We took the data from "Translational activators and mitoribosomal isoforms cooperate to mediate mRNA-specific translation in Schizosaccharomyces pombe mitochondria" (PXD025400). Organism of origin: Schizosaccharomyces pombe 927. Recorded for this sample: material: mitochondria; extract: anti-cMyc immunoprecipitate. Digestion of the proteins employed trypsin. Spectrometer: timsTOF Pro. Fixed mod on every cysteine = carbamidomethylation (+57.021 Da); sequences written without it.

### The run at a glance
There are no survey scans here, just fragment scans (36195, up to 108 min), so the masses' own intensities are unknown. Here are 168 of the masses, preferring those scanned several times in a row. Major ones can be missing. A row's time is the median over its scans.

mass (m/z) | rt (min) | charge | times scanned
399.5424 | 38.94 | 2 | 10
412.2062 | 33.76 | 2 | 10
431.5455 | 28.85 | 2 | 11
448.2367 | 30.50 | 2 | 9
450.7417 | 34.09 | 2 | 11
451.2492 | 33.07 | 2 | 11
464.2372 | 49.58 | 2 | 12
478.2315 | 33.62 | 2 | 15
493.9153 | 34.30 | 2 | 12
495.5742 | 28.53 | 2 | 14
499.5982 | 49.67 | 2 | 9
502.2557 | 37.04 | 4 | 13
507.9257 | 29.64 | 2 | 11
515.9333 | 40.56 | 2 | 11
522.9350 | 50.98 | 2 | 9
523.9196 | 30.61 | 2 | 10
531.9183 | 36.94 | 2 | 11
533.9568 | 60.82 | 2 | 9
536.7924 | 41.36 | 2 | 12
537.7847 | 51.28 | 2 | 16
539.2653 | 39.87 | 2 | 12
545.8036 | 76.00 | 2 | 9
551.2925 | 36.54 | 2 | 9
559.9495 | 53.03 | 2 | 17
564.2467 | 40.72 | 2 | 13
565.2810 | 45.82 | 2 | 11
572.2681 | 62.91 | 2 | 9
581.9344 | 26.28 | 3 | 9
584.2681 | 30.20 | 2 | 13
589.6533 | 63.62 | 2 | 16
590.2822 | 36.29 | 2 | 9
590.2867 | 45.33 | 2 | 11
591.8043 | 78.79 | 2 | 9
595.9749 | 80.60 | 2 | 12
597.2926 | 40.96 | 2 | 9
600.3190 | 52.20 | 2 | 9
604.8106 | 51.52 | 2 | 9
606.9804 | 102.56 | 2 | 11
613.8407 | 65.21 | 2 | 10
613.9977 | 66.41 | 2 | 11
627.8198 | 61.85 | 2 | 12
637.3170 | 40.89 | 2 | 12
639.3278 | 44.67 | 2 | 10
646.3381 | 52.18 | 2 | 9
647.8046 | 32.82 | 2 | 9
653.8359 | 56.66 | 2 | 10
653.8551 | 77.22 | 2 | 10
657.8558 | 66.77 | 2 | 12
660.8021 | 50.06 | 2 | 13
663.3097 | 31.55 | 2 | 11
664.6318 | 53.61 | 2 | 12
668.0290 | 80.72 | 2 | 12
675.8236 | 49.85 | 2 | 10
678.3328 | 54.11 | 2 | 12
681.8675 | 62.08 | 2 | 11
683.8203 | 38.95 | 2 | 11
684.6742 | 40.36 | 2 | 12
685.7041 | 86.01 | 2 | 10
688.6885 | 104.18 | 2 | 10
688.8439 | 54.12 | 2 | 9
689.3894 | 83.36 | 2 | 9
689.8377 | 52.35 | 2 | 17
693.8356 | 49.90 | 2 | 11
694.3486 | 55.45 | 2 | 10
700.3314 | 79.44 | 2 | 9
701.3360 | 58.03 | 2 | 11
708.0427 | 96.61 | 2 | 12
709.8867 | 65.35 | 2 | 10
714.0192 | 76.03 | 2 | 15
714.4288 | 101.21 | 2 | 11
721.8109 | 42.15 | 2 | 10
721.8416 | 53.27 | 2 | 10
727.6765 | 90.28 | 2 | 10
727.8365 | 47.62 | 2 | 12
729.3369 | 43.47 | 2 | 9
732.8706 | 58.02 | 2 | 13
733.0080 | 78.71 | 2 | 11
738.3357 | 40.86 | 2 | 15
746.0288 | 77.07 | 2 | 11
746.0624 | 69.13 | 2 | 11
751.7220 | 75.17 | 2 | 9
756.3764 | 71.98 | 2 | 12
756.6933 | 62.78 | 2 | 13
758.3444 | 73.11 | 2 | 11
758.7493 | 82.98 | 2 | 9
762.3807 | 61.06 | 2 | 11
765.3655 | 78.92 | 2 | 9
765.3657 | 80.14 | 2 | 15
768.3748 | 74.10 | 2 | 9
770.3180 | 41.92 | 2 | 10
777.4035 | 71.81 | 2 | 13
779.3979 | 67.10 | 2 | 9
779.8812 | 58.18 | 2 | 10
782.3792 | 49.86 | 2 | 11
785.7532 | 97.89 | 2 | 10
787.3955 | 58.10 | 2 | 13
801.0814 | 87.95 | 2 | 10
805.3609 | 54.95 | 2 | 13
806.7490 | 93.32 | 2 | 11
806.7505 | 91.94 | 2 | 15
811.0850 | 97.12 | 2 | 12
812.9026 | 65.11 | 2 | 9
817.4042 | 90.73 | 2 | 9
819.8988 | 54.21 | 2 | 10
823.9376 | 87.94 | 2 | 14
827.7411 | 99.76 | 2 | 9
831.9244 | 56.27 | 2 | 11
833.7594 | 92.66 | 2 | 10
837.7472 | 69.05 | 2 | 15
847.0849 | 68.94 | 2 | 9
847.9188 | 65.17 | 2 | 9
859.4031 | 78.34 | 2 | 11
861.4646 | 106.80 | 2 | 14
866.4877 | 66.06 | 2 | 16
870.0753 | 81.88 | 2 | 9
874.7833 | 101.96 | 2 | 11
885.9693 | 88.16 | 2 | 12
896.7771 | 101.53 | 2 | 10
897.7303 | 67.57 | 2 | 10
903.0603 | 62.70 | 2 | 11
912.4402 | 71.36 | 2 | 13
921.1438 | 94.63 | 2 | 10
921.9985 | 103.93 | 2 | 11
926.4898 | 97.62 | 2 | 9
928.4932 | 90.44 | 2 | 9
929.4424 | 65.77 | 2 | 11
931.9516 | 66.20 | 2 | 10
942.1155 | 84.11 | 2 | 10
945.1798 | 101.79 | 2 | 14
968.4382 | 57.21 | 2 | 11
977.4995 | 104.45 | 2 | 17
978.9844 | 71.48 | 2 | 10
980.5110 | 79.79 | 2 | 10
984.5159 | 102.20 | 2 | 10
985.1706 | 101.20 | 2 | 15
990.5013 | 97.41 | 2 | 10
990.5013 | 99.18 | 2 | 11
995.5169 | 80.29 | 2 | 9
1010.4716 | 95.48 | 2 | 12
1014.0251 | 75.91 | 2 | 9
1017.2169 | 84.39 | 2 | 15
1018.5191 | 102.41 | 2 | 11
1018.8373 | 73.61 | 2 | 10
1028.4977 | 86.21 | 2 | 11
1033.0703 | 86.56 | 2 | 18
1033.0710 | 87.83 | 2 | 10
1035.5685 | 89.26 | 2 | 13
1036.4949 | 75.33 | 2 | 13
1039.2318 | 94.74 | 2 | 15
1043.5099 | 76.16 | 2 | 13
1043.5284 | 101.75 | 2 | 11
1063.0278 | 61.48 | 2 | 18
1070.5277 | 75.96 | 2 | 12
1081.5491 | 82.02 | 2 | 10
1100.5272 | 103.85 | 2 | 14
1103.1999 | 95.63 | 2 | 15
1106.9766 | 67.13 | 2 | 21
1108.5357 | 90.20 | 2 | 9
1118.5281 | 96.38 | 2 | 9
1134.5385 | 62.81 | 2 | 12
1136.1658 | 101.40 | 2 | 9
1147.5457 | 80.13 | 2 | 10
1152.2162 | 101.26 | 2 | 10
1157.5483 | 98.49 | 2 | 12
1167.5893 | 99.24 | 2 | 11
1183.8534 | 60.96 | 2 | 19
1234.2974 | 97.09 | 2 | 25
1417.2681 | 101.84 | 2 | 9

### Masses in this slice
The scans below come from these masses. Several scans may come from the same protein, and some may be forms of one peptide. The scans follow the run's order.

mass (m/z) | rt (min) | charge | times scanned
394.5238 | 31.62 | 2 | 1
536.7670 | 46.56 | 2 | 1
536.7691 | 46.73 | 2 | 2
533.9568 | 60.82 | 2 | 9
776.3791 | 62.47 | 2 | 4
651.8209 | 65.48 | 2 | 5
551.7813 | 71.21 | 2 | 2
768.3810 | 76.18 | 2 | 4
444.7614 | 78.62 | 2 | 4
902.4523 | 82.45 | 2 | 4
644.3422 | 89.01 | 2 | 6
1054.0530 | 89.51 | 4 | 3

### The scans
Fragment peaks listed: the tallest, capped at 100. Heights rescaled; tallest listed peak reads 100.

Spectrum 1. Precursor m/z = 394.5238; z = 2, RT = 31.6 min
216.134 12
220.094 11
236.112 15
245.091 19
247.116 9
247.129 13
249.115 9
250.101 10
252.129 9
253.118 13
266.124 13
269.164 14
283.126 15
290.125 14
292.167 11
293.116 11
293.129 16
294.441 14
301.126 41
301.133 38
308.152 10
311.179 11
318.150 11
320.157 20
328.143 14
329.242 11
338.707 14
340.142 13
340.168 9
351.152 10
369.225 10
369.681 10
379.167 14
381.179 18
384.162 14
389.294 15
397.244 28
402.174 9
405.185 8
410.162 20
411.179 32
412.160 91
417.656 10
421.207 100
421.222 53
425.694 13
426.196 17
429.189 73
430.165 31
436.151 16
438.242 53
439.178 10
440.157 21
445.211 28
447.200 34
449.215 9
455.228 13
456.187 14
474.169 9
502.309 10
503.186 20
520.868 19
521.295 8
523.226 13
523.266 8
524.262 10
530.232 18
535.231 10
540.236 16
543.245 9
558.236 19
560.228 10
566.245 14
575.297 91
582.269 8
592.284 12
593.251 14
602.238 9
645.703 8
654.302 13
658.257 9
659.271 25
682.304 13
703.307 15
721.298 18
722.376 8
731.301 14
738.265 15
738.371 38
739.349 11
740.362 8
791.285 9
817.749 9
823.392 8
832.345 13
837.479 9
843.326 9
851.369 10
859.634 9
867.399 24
Annotation: no ion series assigned
Rank 1: no reliable match

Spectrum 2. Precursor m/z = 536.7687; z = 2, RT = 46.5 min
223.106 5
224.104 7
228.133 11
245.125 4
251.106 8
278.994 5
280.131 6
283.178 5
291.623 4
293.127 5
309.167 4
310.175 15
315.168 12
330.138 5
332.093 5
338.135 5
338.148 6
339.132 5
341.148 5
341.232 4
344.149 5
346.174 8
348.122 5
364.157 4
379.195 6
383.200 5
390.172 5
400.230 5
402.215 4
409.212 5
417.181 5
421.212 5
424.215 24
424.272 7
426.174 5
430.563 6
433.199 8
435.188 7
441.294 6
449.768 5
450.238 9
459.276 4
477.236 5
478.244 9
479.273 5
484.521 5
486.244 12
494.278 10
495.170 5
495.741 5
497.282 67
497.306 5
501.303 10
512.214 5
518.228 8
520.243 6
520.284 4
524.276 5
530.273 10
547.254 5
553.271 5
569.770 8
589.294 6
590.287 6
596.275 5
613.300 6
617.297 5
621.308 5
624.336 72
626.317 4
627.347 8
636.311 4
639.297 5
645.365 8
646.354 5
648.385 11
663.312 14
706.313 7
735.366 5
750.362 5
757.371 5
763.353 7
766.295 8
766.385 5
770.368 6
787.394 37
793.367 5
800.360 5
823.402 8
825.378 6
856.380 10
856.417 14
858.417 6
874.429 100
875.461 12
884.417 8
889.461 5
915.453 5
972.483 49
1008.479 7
Annotation: 310.175: y2 +YK; 424.215: y3 +N; 624.336: y5 +SI; 787.394: y6 +Y; 874.429: y7 +S; 486.244: y8²⁺ +P; 763.353: b7; 520.284: y4-NH3; 770.368: y6-NH3; 856.417: y7-H2O; 477.236: y8-H2O²⁺; 518.228: b5-H2O; 735.366: a7; 315.168: SIN internal; 338.135: SYS internal; 435.188: PSYS internal
Rank 1: TPSYSINYK (0.99)
Source protein: Uncharacterized protein C3A12.08 (SPAC3A12.08, P87124)

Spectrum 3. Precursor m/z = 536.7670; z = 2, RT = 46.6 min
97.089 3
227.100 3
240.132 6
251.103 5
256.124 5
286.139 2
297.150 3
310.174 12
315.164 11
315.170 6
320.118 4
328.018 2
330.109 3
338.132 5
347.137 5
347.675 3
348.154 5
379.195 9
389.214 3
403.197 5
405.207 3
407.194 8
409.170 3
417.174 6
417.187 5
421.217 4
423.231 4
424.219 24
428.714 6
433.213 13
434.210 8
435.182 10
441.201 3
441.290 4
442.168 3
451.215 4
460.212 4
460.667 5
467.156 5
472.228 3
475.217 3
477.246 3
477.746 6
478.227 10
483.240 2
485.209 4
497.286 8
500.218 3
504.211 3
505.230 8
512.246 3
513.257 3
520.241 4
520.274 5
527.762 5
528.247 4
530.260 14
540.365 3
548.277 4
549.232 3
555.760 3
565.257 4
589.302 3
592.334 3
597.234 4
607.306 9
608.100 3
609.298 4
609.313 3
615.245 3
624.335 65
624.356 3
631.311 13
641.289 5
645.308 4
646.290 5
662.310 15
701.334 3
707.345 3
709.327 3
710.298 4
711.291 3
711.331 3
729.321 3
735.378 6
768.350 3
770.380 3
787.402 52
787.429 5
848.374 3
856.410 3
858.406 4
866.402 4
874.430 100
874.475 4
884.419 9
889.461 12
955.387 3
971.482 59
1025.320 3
The same precursor as scan 2 and at about the same time. Shared peaks include that scan's y2, y3, y5, y6 and y7.
Annotation: 310.174: y2 +YK; 424.219: y3 +N; 624.335: y5 +SI; 787.402: y6 +Y; 874.430: y7 +S; 971.482: y8 +P; 286.139: b3 +TPS; 407.194: y3-NH3; 520.274: y4-NH3; 607.306: y5-NH3; 428.714: y7-H2O²⁺; 631.311: b6-H2O; 527.762: precursor-H2O²⁺; 251.103: SY internal; 315.164: SIN internal; 338.132: SYS internal; 348.154: PSY internal; 451.215: SYSI internal; 478.227: YSIN internal; 662.310: PSYSIN internal
Rank 1: TPSYSINYK (0.99)
Source protein: Uncharacterized protein C3A12.08 (SPAC3A12.08, P87124)

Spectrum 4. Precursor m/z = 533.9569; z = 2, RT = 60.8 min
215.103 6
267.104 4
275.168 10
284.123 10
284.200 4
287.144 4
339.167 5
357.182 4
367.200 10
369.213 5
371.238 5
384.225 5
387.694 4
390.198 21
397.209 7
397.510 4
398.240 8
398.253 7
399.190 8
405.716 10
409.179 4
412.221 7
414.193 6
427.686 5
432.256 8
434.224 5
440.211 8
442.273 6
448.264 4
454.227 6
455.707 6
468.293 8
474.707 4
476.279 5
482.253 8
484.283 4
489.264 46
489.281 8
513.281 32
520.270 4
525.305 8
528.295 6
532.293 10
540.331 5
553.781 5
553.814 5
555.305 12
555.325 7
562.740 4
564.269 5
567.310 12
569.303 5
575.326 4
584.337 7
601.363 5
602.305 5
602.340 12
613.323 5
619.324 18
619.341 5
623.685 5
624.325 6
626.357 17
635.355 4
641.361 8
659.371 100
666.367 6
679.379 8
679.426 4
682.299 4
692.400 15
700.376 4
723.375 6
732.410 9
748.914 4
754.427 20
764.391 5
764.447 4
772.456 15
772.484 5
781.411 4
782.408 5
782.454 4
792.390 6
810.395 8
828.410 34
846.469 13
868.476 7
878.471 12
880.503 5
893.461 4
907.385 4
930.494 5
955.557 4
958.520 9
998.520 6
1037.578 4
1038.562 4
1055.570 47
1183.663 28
Annotation: no ion series assigned
Rank 1: unknown

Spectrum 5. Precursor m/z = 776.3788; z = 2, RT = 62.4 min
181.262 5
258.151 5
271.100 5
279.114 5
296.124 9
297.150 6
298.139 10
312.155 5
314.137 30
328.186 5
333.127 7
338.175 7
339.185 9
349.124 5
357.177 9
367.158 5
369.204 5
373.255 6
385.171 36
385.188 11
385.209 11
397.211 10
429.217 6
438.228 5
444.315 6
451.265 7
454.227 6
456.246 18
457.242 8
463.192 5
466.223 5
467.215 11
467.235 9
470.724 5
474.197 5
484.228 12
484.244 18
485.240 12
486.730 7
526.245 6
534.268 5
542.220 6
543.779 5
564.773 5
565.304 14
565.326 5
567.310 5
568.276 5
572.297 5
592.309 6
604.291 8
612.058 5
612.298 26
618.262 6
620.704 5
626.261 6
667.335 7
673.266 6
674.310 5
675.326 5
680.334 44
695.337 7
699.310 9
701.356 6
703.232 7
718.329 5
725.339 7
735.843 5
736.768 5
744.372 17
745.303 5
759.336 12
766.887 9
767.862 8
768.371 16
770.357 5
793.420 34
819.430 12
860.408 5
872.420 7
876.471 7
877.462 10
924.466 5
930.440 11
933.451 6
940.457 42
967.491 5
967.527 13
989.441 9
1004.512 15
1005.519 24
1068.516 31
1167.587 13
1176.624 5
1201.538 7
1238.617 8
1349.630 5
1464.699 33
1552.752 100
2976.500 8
Annotation: 451.265: y3 +IYR; 565.304: y4 +N; 680.334: y5 +D; 793.420: y6 +I; 397.211: y6²⁺; 940.457: y7 +M(+15.99); 470.724: y7²⁺; 1068.516: y8 +Q; 1167.587: y9 +V; 1238.617: y10 +A; 1464.699: y12 +PE; 314.137: b3 +SPE; 385.171: b4 +A; 484.244: b5 +V; 612.298: b6 +Q; 759.336: b7 +M(+15.99); 872.420: b8 +I; 1004.512: y8-CH4SO; 526.245: y8-NH3²⁺; 1349.630: y11-H2O; 675.326: y11-H2O²⁺; 296.124: b3-H2O; 367.158: b4-H2O; 466.223: b5-H2O; 695.337: b7-CH4SO; 357.177: a4; 456.246: a5; 744.372: precursor-CH4SO²⁺; 767.862: precursor-NH3²⁺; 298.139: PEA internal
Rank 1: SPEAVQM(+15.99)IDNIYR (0.99)
Source protein: Uncharacterized protein C3A12.08 (SPAC3A12.08, P87124)

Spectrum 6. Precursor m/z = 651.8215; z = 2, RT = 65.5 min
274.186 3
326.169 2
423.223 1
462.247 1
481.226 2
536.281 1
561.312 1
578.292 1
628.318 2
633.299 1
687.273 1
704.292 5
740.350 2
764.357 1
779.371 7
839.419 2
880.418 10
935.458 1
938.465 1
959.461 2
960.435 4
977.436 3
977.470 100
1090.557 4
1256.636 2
Annotation: 274.186: y2 +VR; 536.281: y4 +FD; 779.371: y6 +EN; 880.418: y7 +T; 977.470: y8 +P; 1090.557: y9 +I; 326.169: b3 +DPI; 423.223: b4 +P; 633.299: y5-NH3; 959.461: y8-H2O; 960.435: y8-NH3; 704.292: PTENFD internal
Rank 1: DPIPTENFDVR (0.99)
Source protein: Uncharacterized protein C3A12.08 (SPAC3A12.08, P87124)

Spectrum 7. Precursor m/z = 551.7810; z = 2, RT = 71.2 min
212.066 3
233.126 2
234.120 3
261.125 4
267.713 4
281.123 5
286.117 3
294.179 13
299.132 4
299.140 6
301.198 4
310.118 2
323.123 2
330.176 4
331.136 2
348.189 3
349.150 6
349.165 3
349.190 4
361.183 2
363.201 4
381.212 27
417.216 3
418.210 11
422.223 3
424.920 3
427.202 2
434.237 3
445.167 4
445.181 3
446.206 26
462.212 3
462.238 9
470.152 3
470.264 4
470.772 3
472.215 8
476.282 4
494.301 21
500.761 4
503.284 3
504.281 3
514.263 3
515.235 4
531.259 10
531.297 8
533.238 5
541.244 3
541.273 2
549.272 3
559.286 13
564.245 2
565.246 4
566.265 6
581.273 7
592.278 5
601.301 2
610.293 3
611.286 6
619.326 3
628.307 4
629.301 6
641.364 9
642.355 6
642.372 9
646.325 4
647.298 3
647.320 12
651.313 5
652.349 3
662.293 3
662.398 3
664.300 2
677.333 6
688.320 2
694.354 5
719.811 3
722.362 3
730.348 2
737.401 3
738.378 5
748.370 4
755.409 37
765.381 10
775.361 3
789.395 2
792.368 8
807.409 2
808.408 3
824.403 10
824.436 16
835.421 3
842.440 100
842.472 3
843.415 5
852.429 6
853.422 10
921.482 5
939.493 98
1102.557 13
Annotation: 294.179: y2 +FK; 381.212: y3 +S; 494.301: y4 +L; 641.364: y5 +F; 755.409: y6 +N; 842.440: y7 +S; 939.493: y8 +P; 261.125: b2 +YP; 363.201: y3-H2O; 476.282: y4-H2O; 737.401: y6-H2O; 738.378: y6-NH3; 824.436: y7-H2O; 921.482: y8-H2O; 445.167: b4-NH3; 233.126: a2; 1102.557: precursor; 281.123: PSN-H2O internal; 299.132: PSN internal; 348.189: FLS internal; 349.150: SNF internal; 446.206: PSNF internal; 559.286: PSNFL internal
Rank 1: YPSNFLSFK (0.99)
Source protein: Uncharacterized protein C3A12.08 (SPAC3A12.08, P87124)

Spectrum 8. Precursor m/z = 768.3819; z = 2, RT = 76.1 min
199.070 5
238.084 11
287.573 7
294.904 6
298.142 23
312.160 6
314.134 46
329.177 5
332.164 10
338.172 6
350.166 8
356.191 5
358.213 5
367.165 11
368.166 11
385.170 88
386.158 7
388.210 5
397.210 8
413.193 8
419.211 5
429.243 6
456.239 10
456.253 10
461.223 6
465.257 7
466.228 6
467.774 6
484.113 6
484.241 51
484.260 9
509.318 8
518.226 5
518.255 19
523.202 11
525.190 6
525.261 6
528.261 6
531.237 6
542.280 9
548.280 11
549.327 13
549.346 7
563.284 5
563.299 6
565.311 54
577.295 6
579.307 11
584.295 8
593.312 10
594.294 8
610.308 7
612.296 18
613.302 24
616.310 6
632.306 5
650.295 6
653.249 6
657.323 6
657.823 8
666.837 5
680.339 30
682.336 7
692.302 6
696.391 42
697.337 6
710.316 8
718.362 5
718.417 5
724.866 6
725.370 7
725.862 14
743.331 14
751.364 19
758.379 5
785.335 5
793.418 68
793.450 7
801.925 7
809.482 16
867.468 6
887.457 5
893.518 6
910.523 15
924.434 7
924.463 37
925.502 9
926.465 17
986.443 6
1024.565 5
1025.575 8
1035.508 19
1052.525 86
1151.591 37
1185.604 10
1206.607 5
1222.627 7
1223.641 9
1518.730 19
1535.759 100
Relative to scan 5, the neutral mass is about 15.99 Da lighter. Recurring here: scan 5's b3, b4, b5, b6, y4, y5, y6 and y6²⁺. Moved by the same mass: that scan's b7 to 743.331, y7 to 924.463, y8 to 1052.525, y9 to 1151.591, y10 to 1222.627.
Annotation: 565.311: y4; 680.339: y5 +D; 793.418: y6 +I; 397.210: y6²⁺; 924.463: y7 +M; 1052.525: y8 +Q; 1151.591: y9 +V; 1222.627: y10 +A; 724.866: y12²⁺ +PE; 314.134: b3 +SPE; 385.170: b4 +A; 484.241: b5 +V; 612.296: b6 +Q; 743.331: b7 +M; 548.280: y4-NH3; 388.210: y6-H2O²⁺; 1035.508: y8-NH3; 518.255: y8-NH3²⁺; 367.165: b4-H2O; 466.228: b5-H2O; 594.294: b6-H2O; 1535.759: precursor; 298.142: PEA internal; 725.370: y12²⁺ iso1
Rank 1: SPEAVQMIDNIYR (0.99)
Source protein: Uncharacterized protein C3A12.08 (SPAC3A12.08, P87124)

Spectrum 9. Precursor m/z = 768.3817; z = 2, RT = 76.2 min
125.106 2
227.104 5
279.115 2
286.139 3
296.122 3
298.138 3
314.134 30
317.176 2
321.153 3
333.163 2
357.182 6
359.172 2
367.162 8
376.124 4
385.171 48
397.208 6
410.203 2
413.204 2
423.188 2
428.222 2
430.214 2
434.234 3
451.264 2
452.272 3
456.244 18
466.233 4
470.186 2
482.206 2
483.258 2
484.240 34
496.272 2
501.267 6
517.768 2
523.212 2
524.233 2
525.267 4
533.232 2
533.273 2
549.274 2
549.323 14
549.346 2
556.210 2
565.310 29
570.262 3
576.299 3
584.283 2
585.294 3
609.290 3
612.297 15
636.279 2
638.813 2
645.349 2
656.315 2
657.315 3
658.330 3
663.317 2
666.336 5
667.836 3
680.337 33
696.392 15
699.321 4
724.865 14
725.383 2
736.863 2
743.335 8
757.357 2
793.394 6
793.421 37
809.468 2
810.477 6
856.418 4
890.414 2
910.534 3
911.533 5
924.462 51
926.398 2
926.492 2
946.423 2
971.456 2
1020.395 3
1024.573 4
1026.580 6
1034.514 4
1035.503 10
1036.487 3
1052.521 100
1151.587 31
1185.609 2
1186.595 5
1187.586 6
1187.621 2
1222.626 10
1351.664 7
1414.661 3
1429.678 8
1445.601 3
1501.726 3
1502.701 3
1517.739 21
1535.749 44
Same precursor as scan 8 and at about the same time. Recurring here: that scan's y5, y6, y6²⁺, y7, y8, y9, y10 and y12²⁺.
Annotation: 451.264: y3 +IYR; 565.310: y4 +N; 680.337: y5 +D; 793.421: y6 +I; 397.208: y6²⁺; 924.462: y7 +M; 1052.521: y8 +Q; 1151.587: y9 +V; 576.299: y9²⁺; 1222.626: y10 +A; 1351.664: y11 +E; 724.865: y12²⁺ +P; 314.134: b3 +SPE; 385.171: b4 +A; 484.240: b5 +V; 612.297: b6 +Q; 743.335: b7 +M; 856.418: b8 +I; 971.456: b9 +D; 321.153: y2-NH3; 434.234: y3-NH3; 663.317: y5-NH3; 1034.514: y8-H2O; 1035.503: y8-NH3; 667.836: y11-NH3²⁺; 296.122: b3-H2O; 367.162: b4-H2O; 466.233: b5-H2O; 286.139: a3; 456.244: a5; 1535.749: precursor; 227.104: PE internal; 298.138: PEA internal; 359.172: VQM internal; 430.214: AVQM internal; 525.267: PEAVQ internal
Rank 1: SPEAVQMIDNIYR (0.99)
Source protein: Uncharacterized protein C3A12.08 (SPAC3A12.08, P87124)

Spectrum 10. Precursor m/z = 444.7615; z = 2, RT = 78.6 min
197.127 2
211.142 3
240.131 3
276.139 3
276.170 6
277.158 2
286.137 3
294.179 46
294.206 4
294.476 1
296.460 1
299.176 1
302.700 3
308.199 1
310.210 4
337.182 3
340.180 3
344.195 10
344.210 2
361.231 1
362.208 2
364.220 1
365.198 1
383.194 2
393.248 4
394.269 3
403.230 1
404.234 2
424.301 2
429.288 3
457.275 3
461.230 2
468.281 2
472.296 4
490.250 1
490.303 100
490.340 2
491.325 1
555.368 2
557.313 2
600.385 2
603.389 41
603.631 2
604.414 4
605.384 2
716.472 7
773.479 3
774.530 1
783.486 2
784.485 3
Annotation: 294.179: y2 +FK; 393.248: y3 +V; 490.303: y4 +P; 603.389: y5 +I; 716.472: y6 +L; 773.479: y7 +G; 286.137: b3 +DGL; 276.170: y2-H2O; 277.158: y2-NH3; 197.127: PV internal; 211.142: IP internal; 310.210: IPV internal; 344.195: PVF internal
Rank 1: DGLIPVFK (0.99)
Source protein: Uncharacterized protein C3A12.08 (SPAC3A12.08, P87124)

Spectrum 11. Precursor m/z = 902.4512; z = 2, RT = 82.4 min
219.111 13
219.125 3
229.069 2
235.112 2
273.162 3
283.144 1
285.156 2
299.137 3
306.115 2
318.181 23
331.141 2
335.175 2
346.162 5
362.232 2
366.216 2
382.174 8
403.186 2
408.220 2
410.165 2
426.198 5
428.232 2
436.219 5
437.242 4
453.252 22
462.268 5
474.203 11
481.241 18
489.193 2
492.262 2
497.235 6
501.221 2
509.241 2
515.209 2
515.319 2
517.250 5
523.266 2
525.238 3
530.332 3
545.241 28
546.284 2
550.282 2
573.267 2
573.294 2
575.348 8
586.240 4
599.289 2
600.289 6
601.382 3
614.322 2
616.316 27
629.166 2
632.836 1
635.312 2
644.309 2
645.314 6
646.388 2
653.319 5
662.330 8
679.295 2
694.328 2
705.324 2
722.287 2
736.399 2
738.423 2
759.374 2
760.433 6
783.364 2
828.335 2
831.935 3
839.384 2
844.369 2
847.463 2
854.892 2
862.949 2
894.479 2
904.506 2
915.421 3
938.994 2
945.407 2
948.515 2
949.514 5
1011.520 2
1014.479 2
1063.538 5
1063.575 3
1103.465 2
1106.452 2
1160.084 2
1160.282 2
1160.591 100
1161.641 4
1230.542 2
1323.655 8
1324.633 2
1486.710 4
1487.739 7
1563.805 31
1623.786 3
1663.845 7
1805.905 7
Annotation: 462.268: y4; 575.348: y5 +L; 646.388: y6 +A; 760.433: y7 +N; 847.463: y8 +S; 948.515: y9 +T; 1063.538: y10 +D; 1160.591: y11 +P; 1323.655: y12 +Y; 662.330: y12²⁺; 1486.710: y13 +Y; 219.111: b2 +FA; 318.181: b3 +V; 481.241: b4 +Y; 644.309: b5 +Y; 523.266: y10-H2O²⁺; 653.319: y12-H2O²⁺; 1324.633: b12-H2O; 453.252: a4; 616.316: a5; 515.209: PDTSN internal
Rank 1: FAVYYPDTSNALSSLR (0.99)
Source protein: Probable circularly permuted 1,3-beta-glucanase P23A10.11c YJL171C (SPBP23A10.11c, Q9P7X4)

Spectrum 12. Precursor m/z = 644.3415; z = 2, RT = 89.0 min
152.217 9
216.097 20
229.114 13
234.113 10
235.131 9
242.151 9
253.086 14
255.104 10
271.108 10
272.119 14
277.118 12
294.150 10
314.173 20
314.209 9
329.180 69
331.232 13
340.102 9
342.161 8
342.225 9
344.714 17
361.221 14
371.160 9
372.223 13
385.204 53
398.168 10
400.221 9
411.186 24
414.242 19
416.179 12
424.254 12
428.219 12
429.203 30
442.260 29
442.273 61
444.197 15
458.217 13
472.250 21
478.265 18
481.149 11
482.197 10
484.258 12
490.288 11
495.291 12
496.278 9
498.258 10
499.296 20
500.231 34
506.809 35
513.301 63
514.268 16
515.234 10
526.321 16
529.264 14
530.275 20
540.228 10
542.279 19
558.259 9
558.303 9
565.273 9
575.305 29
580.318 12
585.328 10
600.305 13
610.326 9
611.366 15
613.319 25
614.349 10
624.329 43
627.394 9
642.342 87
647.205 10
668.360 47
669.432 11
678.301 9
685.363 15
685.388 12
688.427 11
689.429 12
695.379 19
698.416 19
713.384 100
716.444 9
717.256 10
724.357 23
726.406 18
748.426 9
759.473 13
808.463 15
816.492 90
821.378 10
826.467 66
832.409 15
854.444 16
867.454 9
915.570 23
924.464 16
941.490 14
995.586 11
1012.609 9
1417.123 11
Annotation: 575.305: y5; 216.097: b2 +SQ; 329.180: b3 +L; 442.260: b4 +L; 513.301: b5 +A; 642.342: b6 +E; 713.384: b7 +A; 826.467: b8 +L; 941.490: b9 +D; 424.254: b4-H2O; 495.291: b5-H2O; 496.278: b5-NH3; 624.329: b6-H2O; 924.464: b9-NH3; 614.349: a6; 685.388: a7; 385.204: LAEA internal
Rank 1: SQLLAEALDLQS (0.99)
Source protein: Uncharacterized protein C3A12.08 (SPAC3A12.08, P87124)

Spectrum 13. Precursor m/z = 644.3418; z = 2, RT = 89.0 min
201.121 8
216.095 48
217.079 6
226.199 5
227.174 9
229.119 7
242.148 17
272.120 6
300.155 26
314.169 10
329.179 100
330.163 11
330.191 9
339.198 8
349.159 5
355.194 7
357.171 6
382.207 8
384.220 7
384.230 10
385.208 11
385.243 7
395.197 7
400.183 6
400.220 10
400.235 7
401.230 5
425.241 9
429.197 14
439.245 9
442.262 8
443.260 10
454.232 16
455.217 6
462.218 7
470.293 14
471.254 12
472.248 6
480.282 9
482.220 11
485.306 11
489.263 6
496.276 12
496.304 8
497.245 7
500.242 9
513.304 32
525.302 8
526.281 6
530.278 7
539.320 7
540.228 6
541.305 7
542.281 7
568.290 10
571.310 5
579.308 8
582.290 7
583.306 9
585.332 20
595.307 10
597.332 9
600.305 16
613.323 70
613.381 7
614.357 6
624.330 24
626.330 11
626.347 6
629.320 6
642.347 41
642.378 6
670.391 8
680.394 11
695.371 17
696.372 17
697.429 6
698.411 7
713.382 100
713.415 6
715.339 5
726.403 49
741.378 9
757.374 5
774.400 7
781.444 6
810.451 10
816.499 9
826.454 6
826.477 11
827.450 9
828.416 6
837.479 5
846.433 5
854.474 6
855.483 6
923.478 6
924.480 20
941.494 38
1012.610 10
The same precursor as scan 12 and at about the same time. Recurring here: scan 12's b2, b3, b4, b5, b6, b7, b8 and b9.
Annotation: 462.218: y4; 846.433: y8; 216.095: b2 +SQ; 329.179: b3 +L; 442.262: b4 +L; 513.304: b5 +A; 642.347: b6 +E; 713.382: b7 +A; 826.477: b8 +L; 941.494: b9 +D; 217.079: y2-NH3; 330.163: y3-NH3; 629.320: y6-NH3; 757.374: y7-H2O; 828.416: y8-H2O; 425.241: b4-NH3; 496.276: b5-NH3; 624.330: b6-H2O; 695.371: b7-H2O; 923.478: b9-H2O; 924.480: b9-NH3; 485.306: a5; 300.155: ALD internal; 314.169: LAE internal; 385.208: LAEA internal; 429.197: EALD internal
Rank 1: SQLLAEALDLQS (0.99)
Source protein: Uncharacterized protein C3A12.08 (SPAC3A12.08, P87124)

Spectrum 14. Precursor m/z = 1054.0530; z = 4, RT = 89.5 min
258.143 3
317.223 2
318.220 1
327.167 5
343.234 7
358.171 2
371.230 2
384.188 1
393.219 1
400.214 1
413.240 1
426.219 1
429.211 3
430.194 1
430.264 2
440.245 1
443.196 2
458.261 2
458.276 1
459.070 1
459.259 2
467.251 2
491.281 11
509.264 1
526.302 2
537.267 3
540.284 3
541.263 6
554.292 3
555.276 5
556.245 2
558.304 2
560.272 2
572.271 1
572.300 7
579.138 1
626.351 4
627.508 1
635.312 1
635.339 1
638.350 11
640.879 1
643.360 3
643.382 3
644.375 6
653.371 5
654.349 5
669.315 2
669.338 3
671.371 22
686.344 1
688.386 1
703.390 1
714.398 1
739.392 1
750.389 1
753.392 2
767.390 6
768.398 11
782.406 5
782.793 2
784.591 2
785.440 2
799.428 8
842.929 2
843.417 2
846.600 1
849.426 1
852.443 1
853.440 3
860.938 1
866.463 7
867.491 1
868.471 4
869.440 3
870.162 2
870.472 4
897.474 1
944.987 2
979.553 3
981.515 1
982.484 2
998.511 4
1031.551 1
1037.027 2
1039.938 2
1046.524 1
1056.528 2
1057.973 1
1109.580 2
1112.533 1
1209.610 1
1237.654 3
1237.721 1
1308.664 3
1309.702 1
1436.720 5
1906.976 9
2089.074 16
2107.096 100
Annotation: no ion series assigned
Rank 1: unassigned
Some peaks fit a peptide that may have been co-isolated: ISGLSNVQAEELVEFSSGIK (2+, m/z 1054.05): 258.143: b3; 371.230: b4; 458.261: b5; 491.281: y5; 572.300: b6; 638.350: y6; 671.371: b7; 767.390: y7; 799.428: b8; 866.463: y8; 870.472: b9; 1308.664: y12; 1436.720: y13; 1906.976: y18

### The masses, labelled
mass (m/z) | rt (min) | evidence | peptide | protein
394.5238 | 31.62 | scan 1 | no label | -
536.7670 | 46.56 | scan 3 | TPSYSINYK | SPAC3A12.08
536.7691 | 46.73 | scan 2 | TPSYSINYK | SPAC3A12.08
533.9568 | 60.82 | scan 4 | no label | -
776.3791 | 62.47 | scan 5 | SPEAVQM(+15.99)IDNIYR | SPAC3A12.08
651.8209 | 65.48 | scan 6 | DPIPTENFDVR | SPAC3A12.08
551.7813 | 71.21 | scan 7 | YPSNFLSFK | SPAC3A12.08
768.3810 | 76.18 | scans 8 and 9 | SPEAVQMIDNIYR | SPAC3A12.08
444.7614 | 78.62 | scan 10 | DGLIPVFK | SPAC3A12.08
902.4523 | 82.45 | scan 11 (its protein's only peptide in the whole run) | FAVYYPDTSNALSSLR | SPBP23A10.11c (rests on one peptide)
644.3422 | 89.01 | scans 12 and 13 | SQLLAEALDLQS | SPAC3A12.08
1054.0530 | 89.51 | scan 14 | no label | -

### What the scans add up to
- Scans 2, 3, 5, 6, 7, 8, 9, 10, 12 and 13: 6 peptides of Uncharacterized protein C3A12.08 (SPAC3A12.08, P87124). These scans cover residues 52-64, 83-99, 159-178 and 203-214 of its 214 residues.